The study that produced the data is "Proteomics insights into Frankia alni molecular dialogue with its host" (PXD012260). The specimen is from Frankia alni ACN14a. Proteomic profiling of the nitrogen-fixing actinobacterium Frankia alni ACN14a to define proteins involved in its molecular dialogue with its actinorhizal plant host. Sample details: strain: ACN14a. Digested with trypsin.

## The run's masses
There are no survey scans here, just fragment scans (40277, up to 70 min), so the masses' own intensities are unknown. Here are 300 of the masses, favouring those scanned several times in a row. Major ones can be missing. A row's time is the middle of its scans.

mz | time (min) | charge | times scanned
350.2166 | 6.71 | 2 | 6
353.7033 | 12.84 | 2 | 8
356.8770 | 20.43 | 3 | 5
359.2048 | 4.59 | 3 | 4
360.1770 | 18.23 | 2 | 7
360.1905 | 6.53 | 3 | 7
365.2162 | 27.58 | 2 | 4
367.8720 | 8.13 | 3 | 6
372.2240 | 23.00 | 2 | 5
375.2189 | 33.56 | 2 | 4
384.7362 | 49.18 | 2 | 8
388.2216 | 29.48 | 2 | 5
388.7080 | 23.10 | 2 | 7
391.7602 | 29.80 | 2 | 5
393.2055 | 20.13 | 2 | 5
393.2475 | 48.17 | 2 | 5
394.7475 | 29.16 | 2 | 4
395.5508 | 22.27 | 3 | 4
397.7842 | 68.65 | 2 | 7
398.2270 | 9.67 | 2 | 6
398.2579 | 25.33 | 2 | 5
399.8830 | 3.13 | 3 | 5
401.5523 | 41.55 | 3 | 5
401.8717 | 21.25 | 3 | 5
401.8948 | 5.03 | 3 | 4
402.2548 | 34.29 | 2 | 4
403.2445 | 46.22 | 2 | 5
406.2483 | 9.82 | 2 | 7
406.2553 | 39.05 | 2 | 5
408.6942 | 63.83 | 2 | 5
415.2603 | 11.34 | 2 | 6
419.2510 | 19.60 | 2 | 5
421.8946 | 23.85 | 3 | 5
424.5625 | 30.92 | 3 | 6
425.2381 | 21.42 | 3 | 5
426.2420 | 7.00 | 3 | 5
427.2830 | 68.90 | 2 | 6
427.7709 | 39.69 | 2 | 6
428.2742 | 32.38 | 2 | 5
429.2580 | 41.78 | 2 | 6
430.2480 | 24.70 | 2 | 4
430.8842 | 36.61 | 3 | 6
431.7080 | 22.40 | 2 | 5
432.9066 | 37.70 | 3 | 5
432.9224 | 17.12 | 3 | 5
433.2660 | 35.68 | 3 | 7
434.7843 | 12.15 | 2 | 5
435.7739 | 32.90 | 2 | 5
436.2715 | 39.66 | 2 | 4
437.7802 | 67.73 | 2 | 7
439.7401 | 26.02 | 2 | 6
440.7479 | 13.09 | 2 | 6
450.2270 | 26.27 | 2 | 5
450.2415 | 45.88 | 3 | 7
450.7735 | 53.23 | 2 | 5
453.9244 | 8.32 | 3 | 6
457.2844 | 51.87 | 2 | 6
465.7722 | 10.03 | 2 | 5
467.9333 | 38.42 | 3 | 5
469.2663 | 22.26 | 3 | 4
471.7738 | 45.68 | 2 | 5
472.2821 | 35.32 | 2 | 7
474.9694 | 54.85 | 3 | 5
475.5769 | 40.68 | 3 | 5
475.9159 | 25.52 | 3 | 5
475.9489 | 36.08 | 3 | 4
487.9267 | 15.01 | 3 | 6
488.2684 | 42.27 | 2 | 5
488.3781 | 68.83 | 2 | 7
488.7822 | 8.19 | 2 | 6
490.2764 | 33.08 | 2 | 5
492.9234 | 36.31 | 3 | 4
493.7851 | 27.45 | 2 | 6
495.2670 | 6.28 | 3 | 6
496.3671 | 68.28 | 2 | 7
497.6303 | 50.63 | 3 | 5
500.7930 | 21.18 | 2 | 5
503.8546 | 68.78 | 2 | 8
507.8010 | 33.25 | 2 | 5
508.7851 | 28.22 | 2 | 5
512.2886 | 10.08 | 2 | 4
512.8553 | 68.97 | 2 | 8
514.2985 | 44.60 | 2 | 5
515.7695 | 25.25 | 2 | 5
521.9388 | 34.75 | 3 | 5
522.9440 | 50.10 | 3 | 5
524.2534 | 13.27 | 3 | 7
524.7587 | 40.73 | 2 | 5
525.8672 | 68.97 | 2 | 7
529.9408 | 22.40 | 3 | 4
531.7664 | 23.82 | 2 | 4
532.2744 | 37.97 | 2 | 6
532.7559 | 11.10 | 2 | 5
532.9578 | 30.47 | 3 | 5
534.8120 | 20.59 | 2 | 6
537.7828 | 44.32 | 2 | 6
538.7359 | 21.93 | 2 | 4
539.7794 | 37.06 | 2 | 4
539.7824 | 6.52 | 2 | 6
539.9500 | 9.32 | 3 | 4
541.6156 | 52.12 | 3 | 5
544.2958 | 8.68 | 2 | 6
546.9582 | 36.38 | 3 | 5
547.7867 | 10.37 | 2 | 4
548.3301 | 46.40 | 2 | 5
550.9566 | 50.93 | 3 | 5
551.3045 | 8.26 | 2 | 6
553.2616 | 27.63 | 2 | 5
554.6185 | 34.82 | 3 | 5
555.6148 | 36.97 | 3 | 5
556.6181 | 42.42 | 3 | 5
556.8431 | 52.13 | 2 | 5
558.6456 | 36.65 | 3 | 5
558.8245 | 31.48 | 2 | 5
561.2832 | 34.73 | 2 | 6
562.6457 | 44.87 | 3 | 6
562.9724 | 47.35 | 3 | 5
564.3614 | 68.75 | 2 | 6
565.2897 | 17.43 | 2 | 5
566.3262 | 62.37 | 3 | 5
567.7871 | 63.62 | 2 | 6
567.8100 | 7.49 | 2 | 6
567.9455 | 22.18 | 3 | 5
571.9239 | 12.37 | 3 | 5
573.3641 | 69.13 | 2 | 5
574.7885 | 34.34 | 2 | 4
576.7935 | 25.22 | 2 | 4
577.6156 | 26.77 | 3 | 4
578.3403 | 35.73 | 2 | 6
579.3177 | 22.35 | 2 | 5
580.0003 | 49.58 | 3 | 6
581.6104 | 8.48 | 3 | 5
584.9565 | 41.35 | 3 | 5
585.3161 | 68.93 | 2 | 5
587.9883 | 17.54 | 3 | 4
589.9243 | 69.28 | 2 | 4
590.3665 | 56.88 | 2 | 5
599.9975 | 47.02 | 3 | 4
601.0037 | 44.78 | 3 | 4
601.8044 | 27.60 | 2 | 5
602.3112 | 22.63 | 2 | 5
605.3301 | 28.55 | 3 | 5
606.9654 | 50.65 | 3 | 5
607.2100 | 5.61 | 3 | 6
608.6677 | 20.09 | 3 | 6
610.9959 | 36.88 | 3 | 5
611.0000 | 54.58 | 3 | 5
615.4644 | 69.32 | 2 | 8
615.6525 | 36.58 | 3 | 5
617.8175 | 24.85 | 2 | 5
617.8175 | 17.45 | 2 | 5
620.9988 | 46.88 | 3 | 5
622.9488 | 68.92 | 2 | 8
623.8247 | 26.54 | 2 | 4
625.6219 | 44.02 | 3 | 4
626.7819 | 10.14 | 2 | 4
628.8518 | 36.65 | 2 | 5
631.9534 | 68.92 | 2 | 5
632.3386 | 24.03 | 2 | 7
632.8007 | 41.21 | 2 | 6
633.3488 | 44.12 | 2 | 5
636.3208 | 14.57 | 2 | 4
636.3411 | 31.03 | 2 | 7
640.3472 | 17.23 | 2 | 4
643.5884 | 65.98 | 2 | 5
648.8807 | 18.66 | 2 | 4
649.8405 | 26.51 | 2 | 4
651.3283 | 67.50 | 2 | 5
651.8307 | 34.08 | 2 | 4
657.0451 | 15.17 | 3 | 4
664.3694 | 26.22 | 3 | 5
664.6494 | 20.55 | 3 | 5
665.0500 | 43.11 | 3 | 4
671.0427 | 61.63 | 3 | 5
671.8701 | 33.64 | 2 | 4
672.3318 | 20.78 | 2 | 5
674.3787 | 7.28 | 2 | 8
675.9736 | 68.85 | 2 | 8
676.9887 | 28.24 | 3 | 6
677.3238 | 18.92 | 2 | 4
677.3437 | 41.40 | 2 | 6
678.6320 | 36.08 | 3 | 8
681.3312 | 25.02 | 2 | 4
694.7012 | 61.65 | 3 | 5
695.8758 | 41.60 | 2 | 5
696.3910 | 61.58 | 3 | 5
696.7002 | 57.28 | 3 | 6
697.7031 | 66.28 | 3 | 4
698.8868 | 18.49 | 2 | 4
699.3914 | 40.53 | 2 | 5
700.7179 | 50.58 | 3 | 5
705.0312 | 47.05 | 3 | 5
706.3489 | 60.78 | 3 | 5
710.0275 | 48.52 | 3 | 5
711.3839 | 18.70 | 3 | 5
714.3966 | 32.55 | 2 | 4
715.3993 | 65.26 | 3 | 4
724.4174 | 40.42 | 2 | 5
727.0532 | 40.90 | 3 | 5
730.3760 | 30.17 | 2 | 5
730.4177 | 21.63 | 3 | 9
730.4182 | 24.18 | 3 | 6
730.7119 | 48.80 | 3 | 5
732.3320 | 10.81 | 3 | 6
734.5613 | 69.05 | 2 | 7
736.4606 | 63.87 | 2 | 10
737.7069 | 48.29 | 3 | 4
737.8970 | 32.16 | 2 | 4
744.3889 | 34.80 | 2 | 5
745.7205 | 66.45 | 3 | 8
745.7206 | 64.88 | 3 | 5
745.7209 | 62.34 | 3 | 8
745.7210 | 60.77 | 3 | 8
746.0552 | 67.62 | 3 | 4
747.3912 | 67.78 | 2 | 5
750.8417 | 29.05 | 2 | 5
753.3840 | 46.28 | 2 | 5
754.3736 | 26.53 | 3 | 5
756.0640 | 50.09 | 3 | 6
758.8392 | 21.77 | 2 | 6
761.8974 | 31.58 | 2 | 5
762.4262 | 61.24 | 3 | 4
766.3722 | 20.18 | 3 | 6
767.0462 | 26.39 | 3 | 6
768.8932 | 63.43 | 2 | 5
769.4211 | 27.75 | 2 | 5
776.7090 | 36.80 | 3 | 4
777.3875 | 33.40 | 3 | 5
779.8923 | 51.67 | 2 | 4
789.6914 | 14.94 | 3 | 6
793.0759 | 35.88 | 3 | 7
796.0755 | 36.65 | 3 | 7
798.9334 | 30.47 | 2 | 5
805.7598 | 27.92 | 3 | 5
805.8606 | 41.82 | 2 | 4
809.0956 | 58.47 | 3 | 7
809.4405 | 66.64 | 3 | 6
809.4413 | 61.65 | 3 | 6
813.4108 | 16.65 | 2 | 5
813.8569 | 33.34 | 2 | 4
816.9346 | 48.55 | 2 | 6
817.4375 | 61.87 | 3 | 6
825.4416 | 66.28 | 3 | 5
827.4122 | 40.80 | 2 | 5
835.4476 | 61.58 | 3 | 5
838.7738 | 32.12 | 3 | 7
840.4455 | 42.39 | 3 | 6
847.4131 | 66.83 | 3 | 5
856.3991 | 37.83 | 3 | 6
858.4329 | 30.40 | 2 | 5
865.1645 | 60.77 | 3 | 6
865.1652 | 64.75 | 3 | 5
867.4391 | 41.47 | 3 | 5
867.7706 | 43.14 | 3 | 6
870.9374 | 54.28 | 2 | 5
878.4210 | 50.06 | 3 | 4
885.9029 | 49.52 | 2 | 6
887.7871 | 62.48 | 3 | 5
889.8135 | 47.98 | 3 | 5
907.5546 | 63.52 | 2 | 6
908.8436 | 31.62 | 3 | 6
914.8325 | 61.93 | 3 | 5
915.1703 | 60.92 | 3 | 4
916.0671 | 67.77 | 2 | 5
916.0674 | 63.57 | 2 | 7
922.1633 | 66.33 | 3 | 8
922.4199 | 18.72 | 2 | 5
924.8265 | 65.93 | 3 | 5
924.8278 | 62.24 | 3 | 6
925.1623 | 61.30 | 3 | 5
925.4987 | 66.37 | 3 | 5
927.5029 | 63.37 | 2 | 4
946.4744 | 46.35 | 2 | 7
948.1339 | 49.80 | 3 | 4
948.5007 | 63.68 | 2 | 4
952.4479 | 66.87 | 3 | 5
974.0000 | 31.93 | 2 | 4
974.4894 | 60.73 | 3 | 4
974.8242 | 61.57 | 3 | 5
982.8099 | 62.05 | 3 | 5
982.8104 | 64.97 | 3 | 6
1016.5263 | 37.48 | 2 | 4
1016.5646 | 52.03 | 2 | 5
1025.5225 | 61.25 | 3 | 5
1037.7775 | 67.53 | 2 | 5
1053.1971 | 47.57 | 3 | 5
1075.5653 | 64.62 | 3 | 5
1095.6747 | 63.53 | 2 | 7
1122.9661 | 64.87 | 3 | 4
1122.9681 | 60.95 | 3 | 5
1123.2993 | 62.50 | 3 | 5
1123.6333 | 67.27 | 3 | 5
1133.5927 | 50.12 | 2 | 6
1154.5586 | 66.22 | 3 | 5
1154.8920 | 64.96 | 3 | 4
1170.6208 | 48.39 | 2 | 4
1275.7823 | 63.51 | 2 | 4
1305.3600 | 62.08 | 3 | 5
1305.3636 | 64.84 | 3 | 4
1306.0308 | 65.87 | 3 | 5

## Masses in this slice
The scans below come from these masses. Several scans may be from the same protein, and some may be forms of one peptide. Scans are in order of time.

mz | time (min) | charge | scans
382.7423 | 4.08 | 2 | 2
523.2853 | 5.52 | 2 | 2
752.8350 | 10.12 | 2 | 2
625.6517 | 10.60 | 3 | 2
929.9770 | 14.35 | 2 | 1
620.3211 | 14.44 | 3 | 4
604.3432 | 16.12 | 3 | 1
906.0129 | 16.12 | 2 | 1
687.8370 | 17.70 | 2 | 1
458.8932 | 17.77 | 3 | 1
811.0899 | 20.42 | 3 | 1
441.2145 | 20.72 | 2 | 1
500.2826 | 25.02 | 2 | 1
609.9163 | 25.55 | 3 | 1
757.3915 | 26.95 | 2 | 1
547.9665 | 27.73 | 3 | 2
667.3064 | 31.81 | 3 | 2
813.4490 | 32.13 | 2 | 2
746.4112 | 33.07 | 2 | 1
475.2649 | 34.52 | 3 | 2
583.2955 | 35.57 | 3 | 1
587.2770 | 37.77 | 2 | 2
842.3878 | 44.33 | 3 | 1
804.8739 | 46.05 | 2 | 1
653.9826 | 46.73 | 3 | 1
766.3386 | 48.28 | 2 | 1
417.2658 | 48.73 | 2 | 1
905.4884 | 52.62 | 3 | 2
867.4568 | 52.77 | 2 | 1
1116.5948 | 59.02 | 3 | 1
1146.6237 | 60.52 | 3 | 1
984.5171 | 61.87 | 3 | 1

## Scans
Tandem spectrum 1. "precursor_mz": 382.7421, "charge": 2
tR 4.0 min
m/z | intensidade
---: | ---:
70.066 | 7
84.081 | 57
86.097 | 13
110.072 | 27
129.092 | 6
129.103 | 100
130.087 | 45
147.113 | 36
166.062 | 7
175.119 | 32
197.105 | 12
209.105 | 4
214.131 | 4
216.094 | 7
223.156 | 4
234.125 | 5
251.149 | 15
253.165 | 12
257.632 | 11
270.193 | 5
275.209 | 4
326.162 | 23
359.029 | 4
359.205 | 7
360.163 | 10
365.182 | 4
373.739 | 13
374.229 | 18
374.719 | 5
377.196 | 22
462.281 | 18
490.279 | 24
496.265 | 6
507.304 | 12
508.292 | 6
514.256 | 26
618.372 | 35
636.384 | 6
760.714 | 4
Putative IDs: no confident match

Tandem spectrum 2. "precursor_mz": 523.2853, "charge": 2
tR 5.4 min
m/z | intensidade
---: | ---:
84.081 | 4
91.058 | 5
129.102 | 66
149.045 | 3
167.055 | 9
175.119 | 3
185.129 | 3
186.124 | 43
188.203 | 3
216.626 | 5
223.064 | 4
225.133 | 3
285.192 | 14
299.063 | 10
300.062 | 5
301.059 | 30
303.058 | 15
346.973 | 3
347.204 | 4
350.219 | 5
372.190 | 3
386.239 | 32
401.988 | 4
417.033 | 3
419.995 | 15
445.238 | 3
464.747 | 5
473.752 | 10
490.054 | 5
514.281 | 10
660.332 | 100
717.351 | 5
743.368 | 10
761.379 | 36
Putative IDs:
#1 VGKTPSETAR: 0.99
Ion assignments: {"immonium K-NH3": 84.08, "a2": 129.10, "y1": 175.12, "int(GK)": 186.12, "b3": 285.19, "y3": 347.20, "y7-H2O²⁺": 372.19, "b4": 386.24, "y8²⁺": 445.24, "y9-H2O²⁺": 464.75, "y9²⁺": 473.75, "parent-H2O²⁺": 514.28, "y6": 660.33, "y7-H2O": 743.37, "y7": 761.38}

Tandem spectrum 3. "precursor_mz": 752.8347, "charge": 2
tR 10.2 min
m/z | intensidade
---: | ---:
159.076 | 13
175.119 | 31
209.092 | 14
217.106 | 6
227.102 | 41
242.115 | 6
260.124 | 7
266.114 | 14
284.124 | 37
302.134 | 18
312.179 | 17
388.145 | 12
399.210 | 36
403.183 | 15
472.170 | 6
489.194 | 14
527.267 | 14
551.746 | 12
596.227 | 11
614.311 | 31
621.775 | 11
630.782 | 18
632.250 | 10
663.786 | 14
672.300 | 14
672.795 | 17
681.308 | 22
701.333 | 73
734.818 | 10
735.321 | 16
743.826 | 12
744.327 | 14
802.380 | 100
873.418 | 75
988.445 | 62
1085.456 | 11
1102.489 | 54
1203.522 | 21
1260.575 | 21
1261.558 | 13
Putative IDs:
#1 [Acetyl]-TTGTNDATSSQSHR: 0.99
Ion assignments: {"int(TG)": 159.08, "y1": 175.12, "b2-H2O": 227.10, "int(TGT-H2O)": 242.12, "int(TGT)": 260.12, "b3-H2O": 284.12, "b3": 302.13, "y2": 312.18, "int(GTND)": 388.15, "y3": 399.21, "b4": 403.18, "y4": 527.27, "y10²⁺": 551.75, "y12-H2O²⁺": 621.78, "y12²⁺": 630.78, "b6": 632.25, "y13-H2O²⁺": 672.30, "y13-NH3²⁺": 672.80, "y13²⁺": 681.31, "y6": 701.33, "parent-H2O²⁺": 743.83, "parent-NH3²⁺": 744.33, "y7": 802.38, "y8": 873.42, "y9": 988.45, "y10-NH3": 1085.46, "y10": 1102.49}

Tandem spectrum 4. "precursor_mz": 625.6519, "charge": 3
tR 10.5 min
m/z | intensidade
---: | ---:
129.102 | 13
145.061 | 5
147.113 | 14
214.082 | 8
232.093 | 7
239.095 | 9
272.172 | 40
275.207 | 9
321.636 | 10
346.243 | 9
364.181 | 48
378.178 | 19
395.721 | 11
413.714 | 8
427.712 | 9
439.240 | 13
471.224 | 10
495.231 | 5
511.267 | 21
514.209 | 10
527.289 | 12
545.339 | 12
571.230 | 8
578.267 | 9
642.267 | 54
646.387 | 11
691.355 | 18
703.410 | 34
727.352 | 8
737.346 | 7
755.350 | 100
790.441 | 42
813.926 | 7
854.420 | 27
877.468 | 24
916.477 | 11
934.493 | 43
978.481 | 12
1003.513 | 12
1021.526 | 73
Putative IDs:
#1 TM[Oxidation]GHAGAIVSGSSGTAQAKK: 0.99
Ion assignments: {"y1-H2O": 129.10, "int(SG)": 145.06, "y1": 147.11, "int(SGS-H2O)": 214.08, "int(SGS)": 232.09, "y2": 275.21, "b7²⁺": 321.64, "y3": 346.24, "b8²⁺": 378.18, "y8²⁺": 395.72, "b9²⁺": 427.71, "y9²⁺": 439.24, "b10²⁺": 471.22, "y11²⁺": 511.27, "b5": 514.21, "y5": 545.34, "b6": 571.23, "b7-CH4SO": 578.27, "b7": 642.27, "y6": 646.39, "b8-CH4SO": 691.36, "y7": 703.41, "a8": 727.35, "b8-H2O": 737.35, "b8": 755.35, "y8": 790.44, "y18²⁺": 813.93, "b9": 854.42, "y9": 877.47, "y10-H2O": 916.48, "y10": 934.49, "y11-H2O": 1003.51, "y11": 1021.53}

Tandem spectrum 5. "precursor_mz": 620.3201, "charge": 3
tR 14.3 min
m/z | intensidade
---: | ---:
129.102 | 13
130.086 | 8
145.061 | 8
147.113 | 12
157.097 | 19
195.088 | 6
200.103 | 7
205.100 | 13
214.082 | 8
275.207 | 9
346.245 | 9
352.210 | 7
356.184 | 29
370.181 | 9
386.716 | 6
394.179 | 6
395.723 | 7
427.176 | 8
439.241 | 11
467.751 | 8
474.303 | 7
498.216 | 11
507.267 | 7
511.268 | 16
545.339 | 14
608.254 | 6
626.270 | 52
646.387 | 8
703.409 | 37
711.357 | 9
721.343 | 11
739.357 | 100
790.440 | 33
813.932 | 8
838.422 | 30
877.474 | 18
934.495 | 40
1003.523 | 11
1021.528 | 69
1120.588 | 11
Compared with scan 4, this peptide measures about 16.00 Da lighter. Shared peaks include that scan's y8, y8²⁺, y9, y9²⁺, y10, y11, y11²⁺ and y18²⁺. Moved by the same mass, divided by the ion's charge: that scan's b5 to 498.22, b7 to 626.27, b8 to 739.36, b8²⁺ to 370.18, b9 to 838.42.
Putative IDs:
#1 TMGHAGAIVSGSSGTAQAKK: 0.99
Ion assignments: {"y1-H2O": 129.10, "y1-NH3": 130.09, "int(SG)": 145.06, "y1": 147.11, "int(GH)": 195.09, "int(AQ)": 200.10, "a2": 205.10, "y2": 275.21, "y3": 346.25, "y7²⁺": 352.21, "b8²⁺": 370.18, "y8-H2O²⁺": 386.72, "y8²⁺": 395.72, "b4": 427.18, "y9²⁺": 439.24, "y10²⁺": 467.75, "y4": 474.30, "b5": 498.22, "y11²⁺": 511.27, "y5": 545.34, "b7-H2O": 608.25, "b7": 626.27, "y6": 646.39, "y7": 703.41, "a8": 711.36, "b8-H2O": 721.34, "b8": 739.36, "y8": 790.44, "y18²⁺": 813.93, "b9": 838.42, "y9": 877.47, "y10": 934.50, "y11-H2O": 1003.52, "y11": 1021.53, "y12": 1120.59}

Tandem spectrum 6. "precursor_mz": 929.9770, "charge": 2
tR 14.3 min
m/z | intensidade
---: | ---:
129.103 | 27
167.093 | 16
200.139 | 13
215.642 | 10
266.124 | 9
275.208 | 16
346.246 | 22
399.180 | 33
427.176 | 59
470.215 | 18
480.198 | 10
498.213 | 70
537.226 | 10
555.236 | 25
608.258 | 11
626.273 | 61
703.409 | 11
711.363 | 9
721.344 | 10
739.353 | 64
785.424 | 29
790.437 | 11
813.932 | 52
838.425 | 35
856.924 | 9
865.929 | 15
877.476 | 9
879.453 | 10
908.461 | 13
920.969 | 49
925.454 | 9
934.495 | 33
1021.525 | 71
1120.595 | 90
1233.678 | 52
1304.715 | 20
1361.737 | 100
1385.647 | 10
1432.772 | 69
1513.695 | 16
The same neutral mass as scan 5, at another charge and at about the same time. Shared peaks include that scan's y3, y7, y8, y9, y10, y11, y12 and y18²⁺.
Putative IDs:
#1 TMGHAGAIVSGSSGTAQAKK: 0.99
Ion assignments: {"y1-H2O": 129.10, "int(AK)": 200.14, "int(GHA)": 266.12, "y2": 275.21, "y3": 346.25, "a4": 399.18, "b4": 427.18, "a5": 470.22, "b5-H2O": 480.20, "b5": 498.21, "b6-H2O": 537.23, "b6": 555.24, "b7-H2O": 608.26, "b7": 626.27, "y7": 703.41, "a8": 711.36, "b8-H2O": 721.34, "b8": 739.35, "y17²⁺": 785.42, "y8": 790.44, "y18²⁺": 813.93, "b9": 838.43, "b19²⁺": 856.92, "y9": 877.48, "y19²⁺": 879.45, "parent-H2O²⁺": 920.97, "b10": 925.45, "y10": 934.50, "y11": 1021.53, "y12": 1120.60, "y13": 1233.68, "y14": 1304.72, "y15": 1361.74, "b16": 1385.65, "y16": 1432.77, "b17": 1513.70}

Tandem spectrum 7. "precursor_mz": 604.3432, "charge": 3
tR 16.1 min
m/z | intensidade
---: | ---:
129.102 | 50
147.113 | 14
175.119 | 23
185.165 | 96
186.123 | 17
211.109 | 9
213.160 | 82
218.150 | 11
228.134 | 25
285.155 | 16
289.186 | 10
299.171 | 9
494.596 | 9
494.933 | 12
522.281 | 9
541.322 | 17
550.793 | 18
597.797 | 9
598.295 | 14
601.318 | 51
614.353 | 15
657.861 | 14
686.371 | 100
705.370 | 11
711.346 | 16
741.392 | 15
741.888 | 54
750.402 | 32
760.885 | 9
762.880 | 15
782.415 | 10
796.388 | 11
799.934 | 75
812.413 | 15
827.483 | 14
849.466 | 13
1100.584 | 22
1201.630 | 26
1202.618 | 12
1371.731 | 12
Putative IDs:
#1 IVVQGITGSEGTKHTKR: 0.99
Ion assignments: {"y1": 175.12, "a2": 185.17, "b2": 213.16, "int(VQ)": 228.13, "int(VQG)": 285.16, "int(QGI)": 299.17, "y9²⁺": 522.28, "y4": 541.32, "y10²⁺": 550.79, "y11²⁺": 601.32, "y12²⁺": 657.86, "y13²⁺": 686.37, "y14-H2O²⁺": 741.39, "y14-NH3²⁺": 741.89, "y14²⁺": 750.40, "y15²⁺": 799.93, "y7": 827.48, "y16²⁺": 849.47, "y10": 1100.58, "y11": 1201.63, "y13": 1371.73}

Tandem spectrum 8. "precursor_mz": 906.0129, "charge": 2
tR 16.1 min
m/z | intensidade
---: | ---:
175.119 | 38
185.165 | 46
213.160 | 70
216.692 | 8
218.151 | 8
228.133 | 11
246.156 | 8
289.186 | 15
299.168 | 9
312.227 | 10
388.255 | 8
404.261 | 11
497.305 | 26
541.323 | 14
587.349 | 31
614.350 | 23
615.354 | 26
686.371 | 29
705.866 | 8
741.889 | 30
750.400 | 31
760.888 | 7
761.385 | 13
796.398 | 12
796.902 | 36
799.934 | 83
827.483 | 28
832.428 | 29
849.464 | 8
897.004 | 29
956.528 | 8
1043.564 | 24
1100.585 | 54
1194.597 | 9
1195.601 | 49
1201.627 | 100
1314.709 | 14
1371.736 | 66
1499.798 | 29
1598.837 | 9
Same neutral mass as scan 7, in a different charge state and at about the same time. Recurring here: scan 7's y7, y10, y11, y13, y13²⁺, y14²⁺, y15²⁺ and y16²⁺.
Putative IDs:
#1 IVVQGITGSEGTKHTKR: 0.99
Ion assignments: {"y1": 175.12, "a2": 185.17, "b2": 213.16, "int(VQ)": 228.13, "b3": 312.23, "y3": 404.26, "b5": 497.31, "y4": 541.32, "y13²⁺": 686.37, "y14-NH3²⁺": 741.89, "y14²⁺": 750.40, "y15²⁺": 799.93, "y7": 827.48, "y16²⁺": 849.46, "parent-H2O²⁺": 897.00, "y8": 956.53, "y9": 1043.56, "y10": 1100.59, "y11": 1201.63, "y12": 1314.71, "y13": 1371.74, "y14": 1499.80}

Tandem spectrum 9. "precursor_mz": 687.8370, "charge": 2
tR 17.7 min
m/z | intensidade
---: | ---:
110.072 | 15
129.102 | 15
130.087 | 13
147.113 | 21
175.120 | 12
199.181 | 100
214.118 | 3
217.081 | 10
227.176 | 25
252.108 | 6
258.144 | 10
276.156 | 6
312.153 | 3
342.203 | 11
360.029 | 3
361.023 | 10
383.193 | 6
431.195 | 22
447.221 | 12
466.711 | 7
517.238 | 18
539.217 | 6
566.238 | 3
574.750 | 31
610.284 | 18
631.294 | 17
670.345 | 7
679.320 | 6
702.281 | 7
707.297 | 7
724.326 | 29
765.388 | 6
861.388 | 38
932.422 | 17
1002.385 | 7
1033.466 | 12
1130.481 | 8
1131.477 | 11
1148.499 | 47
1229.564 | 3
Putative IDs:
#1 LIDTAHNYGNEK: 0.99
Ion assignments: {"immonium H": 110.07, "y1-H2O": 129.10, "y1-NH3": 130.09, "y1": 147.11, "a2": 199.18, "int(DT)": 217.08, "b2": 227.18, "int(HN)": 252.11, "y2-H2O": 258.14, "y2": 276.16, "b3": 342.20, "y7²⁺": 431.20, "y4": 447.22, "y8²⁺": 466.71, "y9²⁺": 517.24, "y10-NH3²⁺": 566.24, "y10²⁺": 574.75, "y5": 610.28, "y11²⁺": 631.29, "parent-NH3²⁺": 679.32, "y6-NH3": 707.30, "y6": 724.33, "b7": 765.39, "y7": 861.39, "y8": 932.42, "y9": 1033.47, "y10-H2O": 1130.48, "y10-NH3": 1131.48, "y10": 1148.50}

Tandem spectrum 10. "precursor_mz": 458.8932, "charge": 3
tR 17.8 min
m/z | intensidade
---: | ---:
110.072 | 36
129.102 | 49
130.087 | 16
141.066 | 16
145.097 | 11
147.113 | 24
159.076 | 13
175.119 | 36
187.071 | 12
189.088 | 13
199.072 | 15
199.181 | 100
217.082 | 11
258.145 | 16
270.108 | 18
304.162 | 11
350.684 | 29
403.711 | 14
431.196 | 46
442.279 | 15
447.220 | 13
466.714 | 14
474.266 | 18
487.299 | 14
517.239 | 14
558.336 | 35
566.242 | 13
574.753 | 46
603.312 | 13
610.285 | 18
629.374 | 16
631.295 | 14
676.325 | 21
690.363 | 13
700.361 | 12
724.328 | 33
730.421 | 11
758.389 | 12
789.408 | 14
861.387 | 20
Same neutral mass as scan 9, in a different charge state and at about the same time. Recurring here: scan 9's y5, y6, y7, y7²⁺, y8²⁺, y9²⁺, y10²⁺ and y11²⁺.
Putative IDs:
#1 LIDTAHNYGNEK: 0.99
Ion assignments: {"immonium H": 110.07, "y1-H2O": 129.10, "y1-NH3": 130.09, "y1": 147.11, "int(DT-CO)": 189.09, "int(DT-H2O)": 199.07, "a2": 199.18, "int(DT)": 217.08, "y2-H2O": 258.15, "y7²⁺": 431.20, "y4": 447.22, "y8²⁺": 466.71, "y9²⁺": 517.24, "y10-NH3²⁺": 566.24, "y10²⁺": 574.75, "y5": 610.29, "y11²⁺": 631.30, "y6": 724.33, "y7": 861.39}

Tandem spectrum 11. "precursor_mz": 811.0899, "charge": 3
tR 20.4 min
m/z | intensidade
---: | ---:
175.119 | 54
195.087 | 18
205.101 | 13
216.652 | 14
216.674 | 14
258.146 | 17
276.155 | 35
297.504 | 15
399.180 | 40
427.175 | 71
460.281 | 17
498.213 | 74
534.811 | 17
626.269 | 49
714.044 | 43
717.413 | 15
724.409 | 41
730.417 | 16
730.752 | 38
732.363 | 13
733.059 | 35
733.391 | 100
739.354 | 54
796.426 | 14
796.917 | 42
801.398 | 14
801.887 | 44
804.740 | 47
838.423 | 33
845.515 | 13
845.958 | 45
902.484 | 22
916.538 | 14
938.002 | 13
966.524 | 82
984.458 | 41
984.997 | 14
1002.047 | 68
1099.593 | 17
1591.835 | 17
Putative IDs:
#1 TMGHAGAIVSGSSGTAQAKKEALEK with an M+2 precursor: 0.90
Ion assignments: {"int(GH)": 195.09, "a2": 205.10, "y2-H2O": 258.15, "y2": 276.16, "a4": 399.18, "b4": 427.18, "y4": 460.28, "b5": 498.21, "b7": 626.27, "y6": 717.41, "y23³⁺": 733.06, "y23³⁺ isotope": 733.39, "b8": 739.35, "y16²⁺": 796.43, "parent-NH3³⁺": 804.74, "b9": 838.42, "y7": 845.52, "y17²⁺": 845.96, "y18²⁺": 902.48, "y8": 916.54, "y19²⁺": 938.00, "y20²⁺": 966.52, "y21²⁺": 1002.05, "y16": 1591.84}

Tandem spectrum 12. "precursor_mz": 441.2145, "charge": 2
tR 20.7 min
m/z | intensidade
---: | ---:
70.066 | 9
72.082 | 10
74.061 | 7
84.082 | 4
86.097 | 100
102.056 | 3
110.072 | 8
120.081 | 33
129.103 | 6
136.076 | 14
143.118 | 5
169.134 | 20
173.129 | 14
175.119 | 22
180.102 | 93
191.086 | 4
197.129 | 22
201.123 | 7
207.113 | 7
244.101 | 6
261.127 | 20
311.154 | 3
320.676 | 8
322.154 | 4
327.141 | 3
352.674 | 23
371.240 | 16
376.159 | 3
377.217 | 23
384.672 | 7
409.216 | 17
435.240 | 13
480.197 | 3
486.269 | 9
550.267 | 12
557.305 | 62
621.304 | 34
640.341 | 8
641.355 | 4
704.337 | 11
Putative IDs:
#1 LM[Oxidation]ADIM[Oxidation]R: 0.99
Ion assignments: {"immonium L/I": 86.10, "y1": 175.12, "b2-CH4SO": 197.13, "b2": 261.13, "y5²⁺": 311.15, "y2": 322.15, "y6-CH4SO²⁺": 352.67, "y3-CH4SO": 371.24, "y6-NH3²⁺": 376.16, "y6²⁺": 384.67, "parent-CH4SO²⁺": 409.22, "y3": 435.24, "y4-CH4SO": 486.27, "y4": 550.27, "y5-CH4SO": 557.31, "y5": 621.30, "y6-CH4SO": 704.34}

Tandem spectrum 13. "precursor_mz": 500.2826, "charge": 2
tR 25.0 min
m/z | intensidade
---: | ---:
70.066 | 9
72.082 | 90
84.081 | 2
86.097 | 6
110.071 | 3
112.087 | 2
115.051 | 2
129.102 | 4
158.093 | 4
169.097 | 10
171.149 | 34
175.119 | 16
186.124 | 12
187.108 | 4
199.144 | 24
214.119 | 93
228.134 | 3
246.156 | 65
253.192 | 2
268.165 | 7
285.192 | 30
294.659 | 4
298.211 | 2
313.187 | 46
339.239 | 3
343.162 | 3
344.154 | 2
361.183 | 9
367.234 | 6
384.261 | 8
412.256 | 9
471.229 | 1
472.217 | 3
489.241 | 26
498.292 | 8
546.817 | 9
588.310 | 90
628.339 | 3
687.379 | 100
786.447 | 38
Putative IDs:
#1 GGVVVVQDAR: 0.99
Ion assignments: {"immonium V": 72.08, "immonium R-NH3": 112.09, "b2": 115.05, "y1-NH3": 158.09, "int(VV-CO)": 171.15, "y1": 175.12, "a3": 186.12, "int(VV)": 199.14, "b3": 214.12, "int(VQ)": 228.13, "y2": 246.16, "a4": 285.19, "y5²⁺": 294.66, "int(VVV)": 298.21, "b4": 313.19, "int(VQD)": 343.16, "y3-NH3": 344.15, "y3": 361.18, "a5": 384.26, "b5": 412.26, "y4-H2O": 471.23, "y4-NH3": 472.22, "y4": 489.24, "y5": 588.31, "y6": 687.38, "y7": 786.45}

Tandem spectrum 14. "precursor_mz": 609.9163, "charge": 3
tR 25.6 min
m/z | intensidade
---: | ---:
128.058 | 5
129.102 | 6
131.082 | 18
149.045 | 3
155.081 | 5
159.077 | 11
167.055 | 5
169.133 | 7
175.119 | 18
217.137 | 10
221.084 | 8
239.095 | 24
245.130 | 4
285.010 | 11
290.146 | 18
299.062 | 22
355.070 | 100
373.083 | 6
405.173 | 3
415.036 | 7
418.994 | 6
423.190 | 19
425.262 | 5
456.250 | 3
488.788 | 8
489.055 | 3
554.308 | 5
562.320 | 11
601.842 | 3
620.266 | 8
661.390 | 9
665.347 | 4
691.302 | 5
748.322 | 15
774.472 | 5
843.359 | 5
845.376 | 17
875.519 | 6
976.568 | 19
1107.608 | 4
Putative IDs: no peptide assigned

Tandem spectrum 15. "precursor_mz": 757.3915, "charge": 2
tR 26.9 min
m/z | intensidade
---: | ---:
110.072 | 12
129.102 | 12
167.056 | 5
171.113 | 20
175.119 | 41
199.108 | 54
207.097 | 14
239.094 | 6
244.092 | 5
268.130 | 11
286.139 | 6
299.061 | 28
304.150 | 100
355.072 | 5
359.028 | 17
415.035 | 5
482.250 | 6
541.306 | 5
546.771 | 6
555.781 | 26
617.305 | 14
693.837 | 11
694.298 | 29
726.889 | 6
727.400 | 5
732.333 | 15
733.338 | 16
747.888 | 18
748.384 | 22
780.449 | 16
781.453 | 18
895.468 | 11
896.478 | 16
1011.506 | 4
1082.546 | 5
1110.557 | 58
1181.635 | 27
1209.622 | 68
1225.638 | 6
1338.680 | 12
Putative IDs: none found

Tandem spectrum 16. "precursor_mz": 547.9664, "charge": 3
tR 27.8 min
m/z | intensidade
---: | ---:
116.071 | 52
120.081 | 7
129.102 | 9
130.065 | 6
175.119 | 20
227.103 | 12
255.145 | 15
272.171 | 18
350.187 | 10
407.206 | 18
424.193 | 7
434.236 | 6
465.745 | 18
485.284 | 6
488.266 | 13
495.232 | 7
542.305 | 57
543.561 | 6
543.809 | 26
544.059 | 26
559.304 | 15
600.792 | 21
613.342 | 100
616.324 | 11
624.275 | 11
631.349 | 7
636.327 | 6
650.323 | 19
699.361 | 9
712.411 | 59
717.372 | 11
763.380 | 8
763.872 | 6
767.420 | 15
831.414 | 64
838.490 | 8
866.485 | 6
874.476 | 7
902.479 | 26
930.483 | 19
Putative IDs:
#1 RM[Oxidation]LAAGTNVVAGVNPR: 0.99
Ion assignments: {"y1": 175.12, "y2-NH3": 255.15, "y2": 272.17, "b7-H2O²⁺": 350.19, "b8-H2O²⁺": 407.21, "b9²⁺": 465.75, "y4": 485.28, "b4": 488.27, "y5": 542.31, "b5": 559.30, "y6": 613.34, "b6": 616.32, "b7-H2O": 699.36, "y7": 712.41, "b7": 717.37, "b8-CH4SO": 767.42, "b8": 831.41, "b9-CH4SO": 866.49, "b9": 930.48}

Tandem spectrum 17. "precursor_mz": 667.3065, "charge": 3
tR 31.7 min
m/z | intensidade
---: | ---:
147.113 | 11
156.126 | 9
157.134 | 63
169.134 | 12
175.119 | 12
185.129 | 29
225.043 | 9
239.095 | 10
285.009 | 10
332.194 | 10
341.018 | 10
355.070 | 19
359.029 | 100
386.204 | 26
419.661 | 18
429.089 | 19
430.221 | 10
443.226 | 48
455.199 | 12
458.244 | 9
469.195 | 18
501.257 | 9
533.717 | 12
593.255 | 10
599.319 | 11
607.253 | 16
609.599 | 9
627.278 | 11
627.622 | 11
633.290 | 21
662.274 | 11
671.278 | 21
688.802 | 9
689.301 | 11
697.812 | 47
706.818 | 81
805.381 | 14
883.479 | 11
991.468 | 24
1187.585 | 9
Putative IDs: not identified

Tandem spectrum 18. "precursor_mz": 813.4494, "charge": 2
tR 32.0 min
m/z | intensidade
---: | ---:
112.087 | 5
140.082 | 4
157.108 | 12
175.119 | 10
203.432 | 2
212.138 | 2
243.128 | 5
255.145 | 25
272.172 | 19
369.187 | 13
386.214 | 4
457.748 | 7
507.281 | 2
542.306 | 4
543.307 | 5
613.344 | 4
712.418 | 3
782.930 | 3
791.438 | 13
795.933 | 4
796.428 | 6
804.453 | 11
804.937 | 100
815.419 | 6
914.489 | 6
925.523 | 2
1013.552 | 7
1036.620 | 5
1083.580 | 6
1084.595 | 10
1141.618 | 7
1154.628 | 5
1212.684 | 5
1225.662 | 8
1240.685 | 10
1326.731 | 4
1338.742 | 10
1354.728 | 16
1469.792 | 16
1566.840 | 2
Relative to scan 16, the neutral mass is about 15.99 Da lighter. Shared peaks include that scan's y1, y2, y5 and y6. Shifted by that mass, divided by the ion's charge: scan 16's b5 to 543.31, b8 to 815.42, b9 to 914.49, b9²⁺ to 457.75.
Putative IDs:
#1 RMLAAGTNVVAGVNPR: 0.99
Ion assignments: {"immonium R-NH3": 112.09, "y1-H2O": 157.11, "y1": 175.12, "y2-NH3": 255.15, "y2": 272.17, "y3-NH3": 369.19, "y3": 386.21, "b9²⁺": 457.75, "b10²⁺": 507.28, "y5": 542.31, "b5": 543.31, "y6": 613.34, "parent-NH3²⁺": 804.94, "b8": 815.42, "b9": 914.49, "y9": 925.52, "b10": 1013.55, "b11": 1084.60, "b12": 1141.62, "y12": 1154.63, "a13": 1212.68, "y13": 1225.66, "b13": 1240.69, "a14": 1326.73, "y14": 1338.74, "b14": 1354.73, "y15": 1469.79}

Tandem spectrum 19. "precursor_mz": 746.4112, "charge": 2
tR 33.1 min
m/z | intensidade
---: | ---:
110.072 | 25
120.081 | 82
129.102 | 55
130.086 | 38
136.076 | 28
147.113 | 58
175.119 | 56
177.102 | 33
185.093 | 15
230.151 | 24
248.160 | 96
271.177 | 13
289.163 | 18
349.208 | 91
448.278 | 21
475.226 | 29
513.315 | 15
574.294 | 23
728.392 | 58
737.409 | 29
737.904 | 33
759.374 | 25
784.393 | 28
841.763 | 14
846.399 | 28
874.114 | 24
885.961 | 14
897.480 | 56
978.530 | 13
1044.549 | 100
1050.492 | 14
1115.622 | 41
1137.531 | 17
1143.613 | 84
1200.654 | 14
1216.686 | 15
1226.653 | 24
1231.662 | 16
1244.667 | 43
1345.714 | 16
Putative IDs:
#1 AAGVAREELFVTTK: 0.90
Ion assignments: {"immonium F": 120.08, "y1-H2O": 129.10, "y1-NH3": 130.09, "y1": 147.11, "y2-H2O": 230.15, "y2": 248.16, "y3": 349.21, "y4": 448.28, "parent-H2O²⁺": 737.41, "parent-NH3²⁺": 737.90, "b8": 784.39, "b9": 897.48, "b10": 1044.55, "a11": 1115.62, "b11": 1143.61, "b12-H2O": 1226.65, "b12": 1244.67, "b13": 1345.71}

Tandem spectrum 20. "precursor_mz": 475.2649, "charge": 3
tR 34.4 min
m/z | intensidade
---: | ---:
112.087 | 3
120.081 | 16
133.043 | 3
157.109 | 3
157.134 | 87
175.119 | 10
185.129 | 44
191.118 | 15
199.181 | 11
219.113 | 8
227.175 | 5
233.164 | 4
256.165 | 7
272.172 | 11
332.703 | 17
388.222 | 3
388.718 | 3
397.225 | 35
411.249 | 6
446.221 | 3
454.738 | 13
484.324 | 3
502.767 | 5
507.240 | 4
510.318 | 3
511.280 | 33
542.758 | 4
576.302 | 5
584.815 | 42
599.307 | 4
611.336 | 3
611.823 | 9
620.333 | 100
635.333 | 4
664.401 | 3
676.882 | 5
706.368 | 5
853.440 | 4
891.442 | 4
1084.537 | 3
Putative IDs:
#1 ALAFLDEHVRPR: 0.99
Ion assignments: {"immonium R-NH3": 112.09, "immonium F": 120.08, "y1-H2O": 157.11, "a2": 157.13, "y1": 175.12, "b2": 185.13, "int(AF-CO)": 191.12, "int(AF)": 219.11, "b3": 256.17, "y2": 272.17, "y5²⁺": 332.70, "y6-H2O²⁺": 388.22, "y6²⁺": 397.23, "y3-NH3": 411.25, "y7-NH3²⁺": 446.22, "y7²⁺": 454.74, "y8-NH3²⁺": 502.77, "y4-NH3": 510.32, "y8²⁺": 511.28, "y9-NH3²⁺": 576.30, "y9²⁺": 584.82, "y10-NH3²⁺": 611.82, "y10²⁺": 620.33, "y5": 664.40, "y11²⁺": 676.88, "y7-NH3": 891.44}

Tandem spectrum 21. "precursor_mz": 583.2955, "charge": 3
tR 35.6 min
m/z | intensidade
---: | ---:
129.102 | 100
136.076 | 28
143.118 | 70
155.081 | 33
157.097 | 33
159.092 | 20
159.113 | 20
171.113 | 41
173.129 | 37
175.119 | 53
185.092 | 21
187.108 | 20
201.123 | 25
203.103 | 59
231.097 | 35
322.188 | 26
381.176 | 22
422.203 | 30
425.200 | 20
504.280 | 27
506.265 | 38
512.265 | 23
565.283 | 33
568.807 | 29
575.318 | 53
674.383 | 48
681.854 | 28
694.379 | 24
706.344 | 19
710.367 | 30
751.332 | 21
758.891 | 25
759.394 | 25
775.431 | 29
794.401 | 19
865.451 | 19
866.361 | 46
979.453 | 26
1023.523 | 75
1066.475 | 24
Putative IDs: unidentified

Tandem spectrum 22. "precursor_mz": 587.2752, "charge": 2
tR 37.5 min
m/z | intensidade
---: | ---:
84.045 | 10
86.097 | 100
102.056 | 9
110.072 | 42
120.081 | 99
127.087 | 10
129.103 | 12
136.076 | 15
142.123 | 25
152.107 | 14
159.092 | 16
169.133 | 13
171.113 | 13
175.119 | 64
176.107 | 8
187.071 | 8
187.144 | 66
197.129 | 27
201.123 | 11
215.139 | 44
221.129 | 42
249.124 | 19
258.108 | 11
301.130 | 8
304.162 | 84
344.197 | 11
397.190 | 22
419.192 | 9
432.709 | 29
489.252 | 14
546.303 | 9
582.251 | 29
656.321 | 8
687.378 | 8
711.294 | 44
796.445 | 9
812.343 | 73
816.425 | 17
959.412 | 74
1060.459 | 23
Putative IDs:
#1 LTFTEYDER: 0.99
Ion assignments: {"immonium E-H2O": 84.05, "immonium L/I": 86.10, "immonium E": 102.06, "immonium F": 120.08, "immonium Y": 136.08, "y1": 175.12, "a2": 187.14, "b2-H2O": 197.13, "b2": 215.14, "int(TF-CO)": 221.13, "int(TF)": 249.12, "y2": 304.16, "b3-H2O": 344.20, "y3": 419.19, "y4": 582.25, "y5": 711.29, "y6": 812.34, "y7": 959.41, "y8": 1060.46}

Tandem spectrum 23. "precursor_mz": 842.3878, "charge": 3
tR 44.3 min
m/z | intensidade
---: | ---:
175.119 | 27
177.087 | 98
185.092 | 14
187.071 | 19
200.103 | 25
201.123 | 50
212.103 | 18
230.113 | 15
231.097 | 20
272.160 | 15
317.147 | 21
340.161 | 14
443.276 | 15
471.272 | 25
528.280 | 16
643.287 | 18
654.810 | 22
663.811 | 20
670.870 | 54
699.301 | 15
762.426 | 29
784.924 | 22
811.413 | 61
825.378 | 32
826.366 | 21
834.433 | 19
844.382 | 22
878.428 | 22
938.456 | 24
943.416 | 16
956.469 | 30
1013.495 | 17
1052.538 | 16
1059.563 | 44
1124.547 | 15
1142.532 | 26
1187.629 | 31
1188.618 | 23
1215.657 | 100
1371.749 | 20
Putative IDs:
#1 TADDRPGGAGRTGEWPGERPDGDR: 0.45
Ion assignments: {"y1": 175.12, "y7-H2O": 826.37, "y7": 844.38, "y16²⁺": 878.43}

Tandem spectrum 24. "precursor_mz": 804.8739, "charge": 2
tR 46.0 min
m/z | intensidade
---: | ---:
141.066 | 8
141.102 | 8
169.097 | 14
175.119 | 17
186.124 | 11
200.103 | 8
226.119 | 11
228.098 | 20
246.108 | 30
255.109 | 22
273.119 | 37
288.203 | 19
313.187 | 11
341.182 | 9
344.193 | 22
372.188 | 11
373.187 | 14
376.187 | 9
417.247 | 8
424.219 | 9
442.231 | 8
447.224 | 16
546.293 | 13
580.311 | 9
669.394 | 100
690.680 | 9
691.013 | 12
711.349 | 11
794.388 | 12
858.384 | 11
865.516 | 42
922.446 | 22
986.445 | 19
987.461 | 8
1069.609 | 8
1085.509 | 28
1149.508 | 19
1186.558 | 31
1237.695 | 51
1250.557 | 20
Putative IDs:
#1 SGTLTYQM[Oxidation]MYELR: 0.95
Ion assignments: {"y1": 175.12, "b3-H2O": 228.10, "b3": 246.11, "y2": 288.20, "b4-H2O": 341.18, "y3": 417.25, "b5-H2O": 442.23, "y4": 580.31, "y5": 711.35, "y6-CH4SO": 794.39, "y6": 858.38, "y7-CH4SO": 922.45, "y7": 986.45, "y8-CH4SO": 1085.51, "y8": 1149.51, "y9-CH4SO": 1186.56, "y9": 1250.56}
Looks chimeric with: GTNVPAGFPVPPGATVK (2+, m/z 804.94): b3 273.12, b4 372.19, y7 669.39, y9 865.52, y11 1069.61, y13 1237.70

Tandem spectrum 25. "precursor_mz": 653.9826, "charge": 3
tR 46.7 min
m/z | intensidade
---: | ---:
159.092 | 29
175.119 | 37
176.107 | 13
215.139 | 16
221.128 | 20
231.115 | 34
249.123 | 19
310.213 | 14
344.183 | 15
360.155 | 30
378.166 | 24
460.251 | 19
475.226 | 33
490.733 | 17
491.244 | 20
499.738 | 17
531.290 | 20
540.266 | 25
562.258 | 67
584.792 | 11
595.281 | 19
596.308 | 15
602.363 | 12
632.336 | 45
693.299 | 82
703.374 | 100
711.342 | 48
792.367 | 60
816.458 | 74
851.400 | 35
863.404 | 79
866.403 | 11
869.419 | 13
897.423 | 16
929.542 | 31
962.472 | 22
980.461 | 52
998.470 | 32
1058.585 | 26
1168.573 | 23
Putative IDs:
#1 REPGGVDWTVAVMSGNER: 0.99
Ion assignments: {"immonium W": 159.09, "y1": 175.12, "int(VM)": 231.12, "y4": 475.23, "b9-H2O²⁺": 490.73, "b9²⁺": 499.74, "b10-H2O²⁺": 540.27, "y5": 562.26, "b11²⁺": 584.79, "y6": 693.30, "b7": 711.34, "y7": 792.37, "y8": 863.40, "b8": 897.42, "y9": 962.47, "b9-H2O": 980.46, "b9": 998.47, "b11": 1168.57}

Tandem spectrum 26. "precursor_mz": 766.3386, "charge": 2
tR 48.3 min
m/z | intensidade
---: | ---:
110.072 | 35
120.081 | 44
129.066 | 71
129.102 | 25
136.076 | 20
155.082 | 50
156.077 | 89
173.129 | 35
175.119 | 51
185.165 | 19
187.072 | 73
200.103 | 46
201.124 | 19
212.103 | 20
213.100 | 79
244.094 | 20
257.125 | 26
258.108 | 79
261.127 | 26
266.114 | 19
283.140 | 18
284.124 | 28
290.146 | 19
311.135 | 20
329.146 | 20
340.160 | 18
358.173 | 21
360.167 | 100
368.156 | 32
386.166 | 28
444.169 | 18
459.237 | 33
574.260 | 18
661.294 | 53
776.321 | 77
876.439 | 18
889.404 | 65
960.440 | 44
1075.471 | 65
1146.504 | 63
Putative IDs:
#1 GAAGEADALDSDVFGH: 0.99
Ion assignments: {"immonium H": 110.07, "immonium F": 120.08, "b2": 129.07, "y1": 156.08, "int(GE)": 187.07, "b3": 200.10, "y2": 213.10, "b4": 257.13, "int(AGE)": 258.11, "int(AAGE)": 329.15, "a5": 358.17, "y3": 360.17, "b5-H2O": 368.16, "b5": 386.17, "y4": 459.24, "y5": 574.26, "y6": 661.29, "y7": 776.32, "y8": 889.40, "y9": 960.44, "y10": 1075.47, "y11": 1146.50}

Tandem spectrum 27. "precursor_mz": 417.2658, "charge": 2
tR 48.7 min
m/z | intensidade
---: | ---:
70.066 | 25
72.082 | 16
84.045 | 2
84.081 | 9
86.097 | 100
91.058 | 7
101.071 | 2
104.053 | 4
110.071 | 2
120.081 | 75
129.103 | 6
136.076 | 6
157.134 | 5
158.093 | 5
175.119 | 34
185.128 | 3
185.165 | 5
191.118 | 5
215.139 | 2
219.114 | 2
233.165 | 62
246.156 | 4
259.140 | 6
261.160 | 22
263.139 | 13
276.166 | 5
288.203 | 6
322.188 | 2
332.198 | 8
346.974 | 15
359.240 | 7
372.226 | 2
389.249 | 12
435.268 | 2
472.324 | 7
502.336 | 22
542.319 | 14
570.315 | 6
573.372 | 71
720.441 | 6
Putative IDs:
#1 LFALITR: 0.99
Ion assignments: {"immonium L/I": 86.10, "immonium F": 120.08, "int(AL-CO)": 157.13, "y1-NH3": 158.09, "y1": 175.12, "int(AL)": 185.13, "int(FA-CO)": 191.12, "int(IT)": 215.14, "int(FA)": 219.11, "a2": 233.17, "y2-NH3": 259.14, "b2": 261.16, "y2": 276.17, "b3": 332.20, "y3-NH3": 372.23, "y3": 389.25, "y4": 502.34, "y5": 573.37, "y6": 720.44}

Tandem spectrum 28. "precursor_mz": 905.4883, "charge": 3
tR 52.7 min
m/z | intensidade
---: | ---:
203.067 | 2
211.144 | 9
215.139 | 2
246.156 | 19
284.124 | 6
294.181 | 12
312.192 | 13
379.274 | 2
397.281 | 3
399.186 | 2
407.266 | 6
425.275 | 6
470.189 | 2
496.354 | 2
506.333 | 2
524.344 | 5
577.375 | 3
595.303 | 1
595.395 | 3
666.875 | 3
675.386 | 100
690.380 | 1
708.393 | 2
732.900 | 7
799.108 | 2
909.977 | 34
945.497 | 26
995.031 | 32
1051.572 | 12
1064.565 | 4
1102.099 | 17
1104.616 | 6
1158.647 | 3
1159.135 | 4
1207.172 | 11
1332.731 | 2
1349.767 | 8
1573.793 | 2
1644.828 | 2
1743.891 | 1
Putative IDs:
#1 DSVPLTIVAPAADDPPRGGVVVVQDAR: 0.90
Ion assignments: {"b2": 203.07, "int(PL)": 211.14, "int(LT)": 215.14, "y2": 246.16, "b3-H2O": 284.12, "int(PLT-H2O)": 294.18, "int(PLT)": 312.19, "int(VVVV)": 397.28, "b4": 399.19, "int(PLTI)": 425.28, "int(PAADD)": 470.19, "int(PLTIV)": 524.34, "b6-H2O": 595.30, "y13-NH3²⁺": 666.88, "y13²⁺": 675.39, "b7-H2O": 708.39, "y14²⁺": 732.90, "y18²⁺": 909.98, "y19²⁺": 945.50, "y20²⁺": 995.03, "y21²⁺": 1051.57, "y22²⁺": 1102.10, "b23-H2O²⁺": 1104.62, "y23²⁺": 1158.65, "y24²⁺": 1207.17, "y13-NH3": 1332.73, "y13": 1349.77}

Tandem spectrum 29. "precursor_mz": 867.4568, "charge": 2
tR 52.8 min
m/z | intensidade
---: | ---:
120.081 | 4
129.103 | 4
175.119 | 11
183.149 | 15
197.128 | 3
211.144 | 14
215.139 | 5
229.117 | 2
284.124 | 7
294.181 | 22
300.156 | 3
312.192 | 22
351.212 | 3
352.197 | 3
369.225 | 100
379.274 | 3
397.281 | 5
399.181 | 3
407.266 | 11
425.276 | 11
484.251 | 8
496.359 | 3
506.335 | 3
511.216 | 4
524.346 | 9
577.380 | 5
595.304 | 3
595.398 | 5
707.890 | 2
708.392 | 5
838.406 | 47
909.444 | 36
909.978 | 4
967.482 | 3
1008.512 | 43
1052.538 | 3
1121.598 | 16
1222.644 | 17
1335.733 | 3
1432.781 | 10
Putative IDs:
#1 DSVPLTIVAPAADDPPR: 0.99
Ion assignments: {"y1": 175.12, "int(PL-CO)": 183.15, "int(VP)": 197.13, "int(PL)": 211.14, "int(LT)": 215.14, "b3-H2O": 284.12, "int(PLT-H2O)": 294.18, "int(PLT)": 312.19, "y3-H2O": 351.21, "y3-NH3": 352.20, "y3": 369.23, "int(PLTI)": 425.28, "y4": 484.25, "int(PLTIV)": 524.35, "b6-H2O": 595.30, "y14-H2O²⁺": 707.89, "b7-H2O": 708.39, "y8": 838.41, "y9": 909.44, "y10": 1008.51, "y11": 1121.60, "y12": 1222.64, "y13": 1335.73, "y14": 1432.78}

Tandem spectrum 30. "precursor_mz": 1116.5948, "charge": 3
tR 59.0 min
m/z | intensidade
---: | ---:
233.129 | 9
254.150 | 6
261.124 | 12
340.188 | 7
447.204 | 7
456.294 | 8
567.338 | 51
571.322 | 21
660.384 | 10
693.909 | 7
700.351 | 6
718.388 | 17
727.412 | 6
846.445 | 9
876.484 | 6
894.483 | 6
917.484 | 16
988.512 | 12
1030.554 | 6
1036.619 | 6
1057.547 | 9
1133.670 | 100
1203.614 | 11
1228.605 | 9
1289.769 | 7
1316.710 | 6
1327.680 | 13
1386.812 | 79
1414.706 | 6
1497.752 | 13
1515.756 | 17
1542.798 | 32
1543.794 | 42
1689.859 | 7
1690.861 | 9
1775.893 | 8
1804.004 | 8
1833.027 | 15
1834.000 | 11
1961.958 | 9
Putative IDs:
#1 HPLAAAVSFYGGGVSTPYWPGVPPLVEAAPALR: 0.90
Ion assignments: {"int(PY-CO)": 233.13, "int(PGV)": 254.15, "int(PY)": 261.12, "int(PYW)": 447.20, "y4": 456.29, "y11²⁺": 567.34, "b7": 660.38, "y14²⁺": 693.91, "int(PYWPGV)": 700.35, "y7": 727.41, "b9": 894.48, "y10": 1036.62, "b10": 1057.55, "y11": 1133.67, "b13": 1228.61, "y13": 1289.77, "b14": 1327.68, "y14": 1386.81, "b15": 1414.71, "b16-H2O": 1497.75, "b16": 1515.76, "b18": 1775.89, "b19": 1961.96}

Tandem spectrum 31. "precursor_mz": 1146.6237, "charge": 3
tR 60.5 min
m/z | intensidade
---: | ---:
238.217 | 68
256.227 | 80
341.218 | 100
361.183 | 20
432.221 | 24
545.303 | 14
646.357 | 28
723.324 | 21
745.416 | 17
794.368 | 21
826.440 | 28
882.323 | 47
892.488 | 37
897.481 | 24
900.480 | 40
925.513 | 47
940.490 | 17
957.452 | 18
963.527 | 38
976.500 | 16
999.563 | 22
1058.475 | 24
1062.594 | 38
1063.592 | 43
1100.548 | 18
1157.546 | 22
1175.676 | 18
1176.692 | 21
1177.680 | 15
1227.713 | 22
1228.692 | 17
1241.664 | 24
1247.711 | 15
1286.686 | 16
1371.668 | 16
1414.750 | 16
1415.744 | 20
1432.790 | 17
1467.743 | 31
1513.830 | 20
Putative IDs:
#1 KVGQQVEGVPVFGSVADAIEQAGANVSVIFVPPK with an M+1 precursor: 0.35
Ion assignments: {"y3": 341.22, "b8": 826.44, "b9": 925.51, "y19²⁺": 963.53, "y12": 1227.71}

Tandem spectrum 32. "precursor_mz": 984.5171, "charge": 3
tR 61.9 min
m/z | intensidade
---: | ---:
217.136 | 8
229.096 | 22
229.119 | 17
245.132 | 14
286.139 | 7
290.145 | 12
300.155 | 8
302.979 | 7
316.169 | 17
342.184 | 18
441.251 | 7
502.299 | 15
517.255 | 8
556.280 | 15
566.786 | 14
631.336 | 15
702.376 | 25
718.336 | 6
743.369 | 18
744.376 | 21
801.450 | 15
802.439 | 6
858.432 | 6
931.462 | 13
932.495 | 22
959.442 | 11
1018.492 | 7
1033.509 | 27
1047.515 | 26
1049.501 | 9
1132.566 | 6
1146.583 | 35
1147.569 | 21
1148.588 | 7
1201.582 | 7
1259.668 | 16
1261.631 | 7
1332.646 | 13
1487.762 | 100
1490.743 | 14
Putative IDs: no peptide assigned

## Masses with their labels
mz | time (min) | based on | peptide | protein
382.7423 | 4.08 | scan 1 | unlabelled | -
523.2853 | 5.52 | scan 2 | VGKTPSETAR | sucD
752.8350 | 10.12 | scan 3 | [Acetyl]-TTGTNDATSSQSHR | Dienelactone hydrolase domain-containing protein (Q0RLT5)
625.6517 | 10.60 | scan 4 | TM[Oxidation]GHAGAIVSGSSGTAQAKK | sucD
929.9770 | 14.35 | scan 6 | TMGHAGAIVSGSSGTAQAKK | sucD
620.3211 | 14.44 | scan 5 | TMGHAGAIVSGSSGTAQAKK | sucD
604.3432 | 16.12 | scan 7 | IVVQGITGSEGTKHTKR | sucD
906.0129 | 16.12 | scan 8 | IVVQGITGSEGTKHTKR | sucD
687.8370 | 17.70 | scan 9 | LIDTAHNYGNEK | dkgA
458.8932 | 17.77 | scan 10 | LIDTAHNYGNEK | dkgA
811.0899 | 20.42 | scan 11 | TMGHAGAIVSGSSGTAQAKKEALEK with an M+2 precursor | sucD
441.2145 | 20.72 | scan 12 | LM[Oxidation]ADIM[Oxidation]R | sucD
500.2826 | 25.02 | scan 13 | GGVVVVQDAR | Dienelactone hydrolase domain-containing protein (Q0RLT5)
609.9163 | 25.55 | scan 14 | unlabelled | -
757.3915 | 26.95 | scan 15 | unlabelled | -
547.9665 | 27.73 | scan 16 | RM[Oxidation]LAAGTNVVAGVNPR | sucD
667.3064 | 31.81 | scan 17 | unlabelled | -
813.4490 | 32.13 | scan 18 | RMLAAGTNVVAGVNPR | sucD
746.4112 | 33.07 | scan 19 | AAGVAREELFVTTK | dkgA
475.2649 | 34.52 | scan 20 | ALAFLDEHVRPR | Dienelactone hydrolase domain-containing protein (Q0RLT5)
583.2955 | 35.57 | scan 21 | unlabelled | -
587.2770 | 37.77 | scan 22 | LTFTEYDER | Uncharacterized protein (Q0RN40)
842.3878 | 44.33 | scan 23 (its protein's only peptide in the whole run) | TADDRPGGAGRTGEWPGERPDGDR (only a guess) | DUF2889 domain-containing protein (Q0RGE2), if the peptide is right (rests on one peptide)
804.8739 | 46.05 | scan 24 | SGTLTYQM[Oxidation]MYELR | sucD
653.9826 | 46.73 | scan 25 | REPGGVDWTVAVMSGNER | Uncharacterized protein (Q0RN40)
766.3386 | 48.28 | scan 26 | GAAGEADALDSDVFGH | dkgA
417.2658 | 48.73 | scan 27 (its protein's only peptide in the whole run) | LFALITR | Glutamine amidotransferase (Q0RJS9) (rests on one peptide)
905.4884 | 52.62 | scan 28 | DSVPLTIVAPAADDPPRGGVVVVQDAR | Dienelactone hydrolase domain-containing protein (Q0RLT5)
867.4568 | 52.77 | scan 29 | DSVPLTIVAPAADDPPR | Dienelactone hydrolase domain-containing protein (Q0RLT5)
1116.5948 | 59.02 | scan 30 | HPLAAAVSFYGGGVSTPYWPGVPPLVEAAPALR | Dienelactone hydrolase domain-containing protein (Q0RLT5)
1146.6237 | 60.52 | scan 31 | KVGQQVEGVPVFGSVADAIEQAGANVSVIFVPPK with an M+1 precursor (only a guess) | sucD, if the peptide is right
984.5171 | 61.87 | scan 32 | unlabelled | -

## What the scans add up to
- Scans 2, 4, 5, 6, 7, 8, 11, 12, 16, 18 and 24: 7 peptides of Succinate--CoA ligase [ADP-forming] subunit alpha (sucD, Q0RRJ9). These scans cover residues 11-42, 155-167, 243-267 and 272-288 of its 290 residues. Scan 31 may belong here too.
- Scans 3, 13, 20, 28, 29 and 30: 6 peptides of Dienelactone hydrolase domain-containing protein (FRAAL2875, Q0RLT5). These scans cover residues 2-15, 31-57, 152-184 and 250-261 of its 261 residues.
- Scans 9, 10, 19 and 26: 3 peptides of 2,5-diketo-D-gluconate reductase A (dkgA, Q0RPK6). These scans cover residues 46-57, 65-78 and 266-281 of its 281 residues.
- Scans 22 and 25: 2 peptides of Uncharacterized protein (FRAAL2404, Q0RN40). These scans cover residues 37-45 and 106-123 of its 260 residues.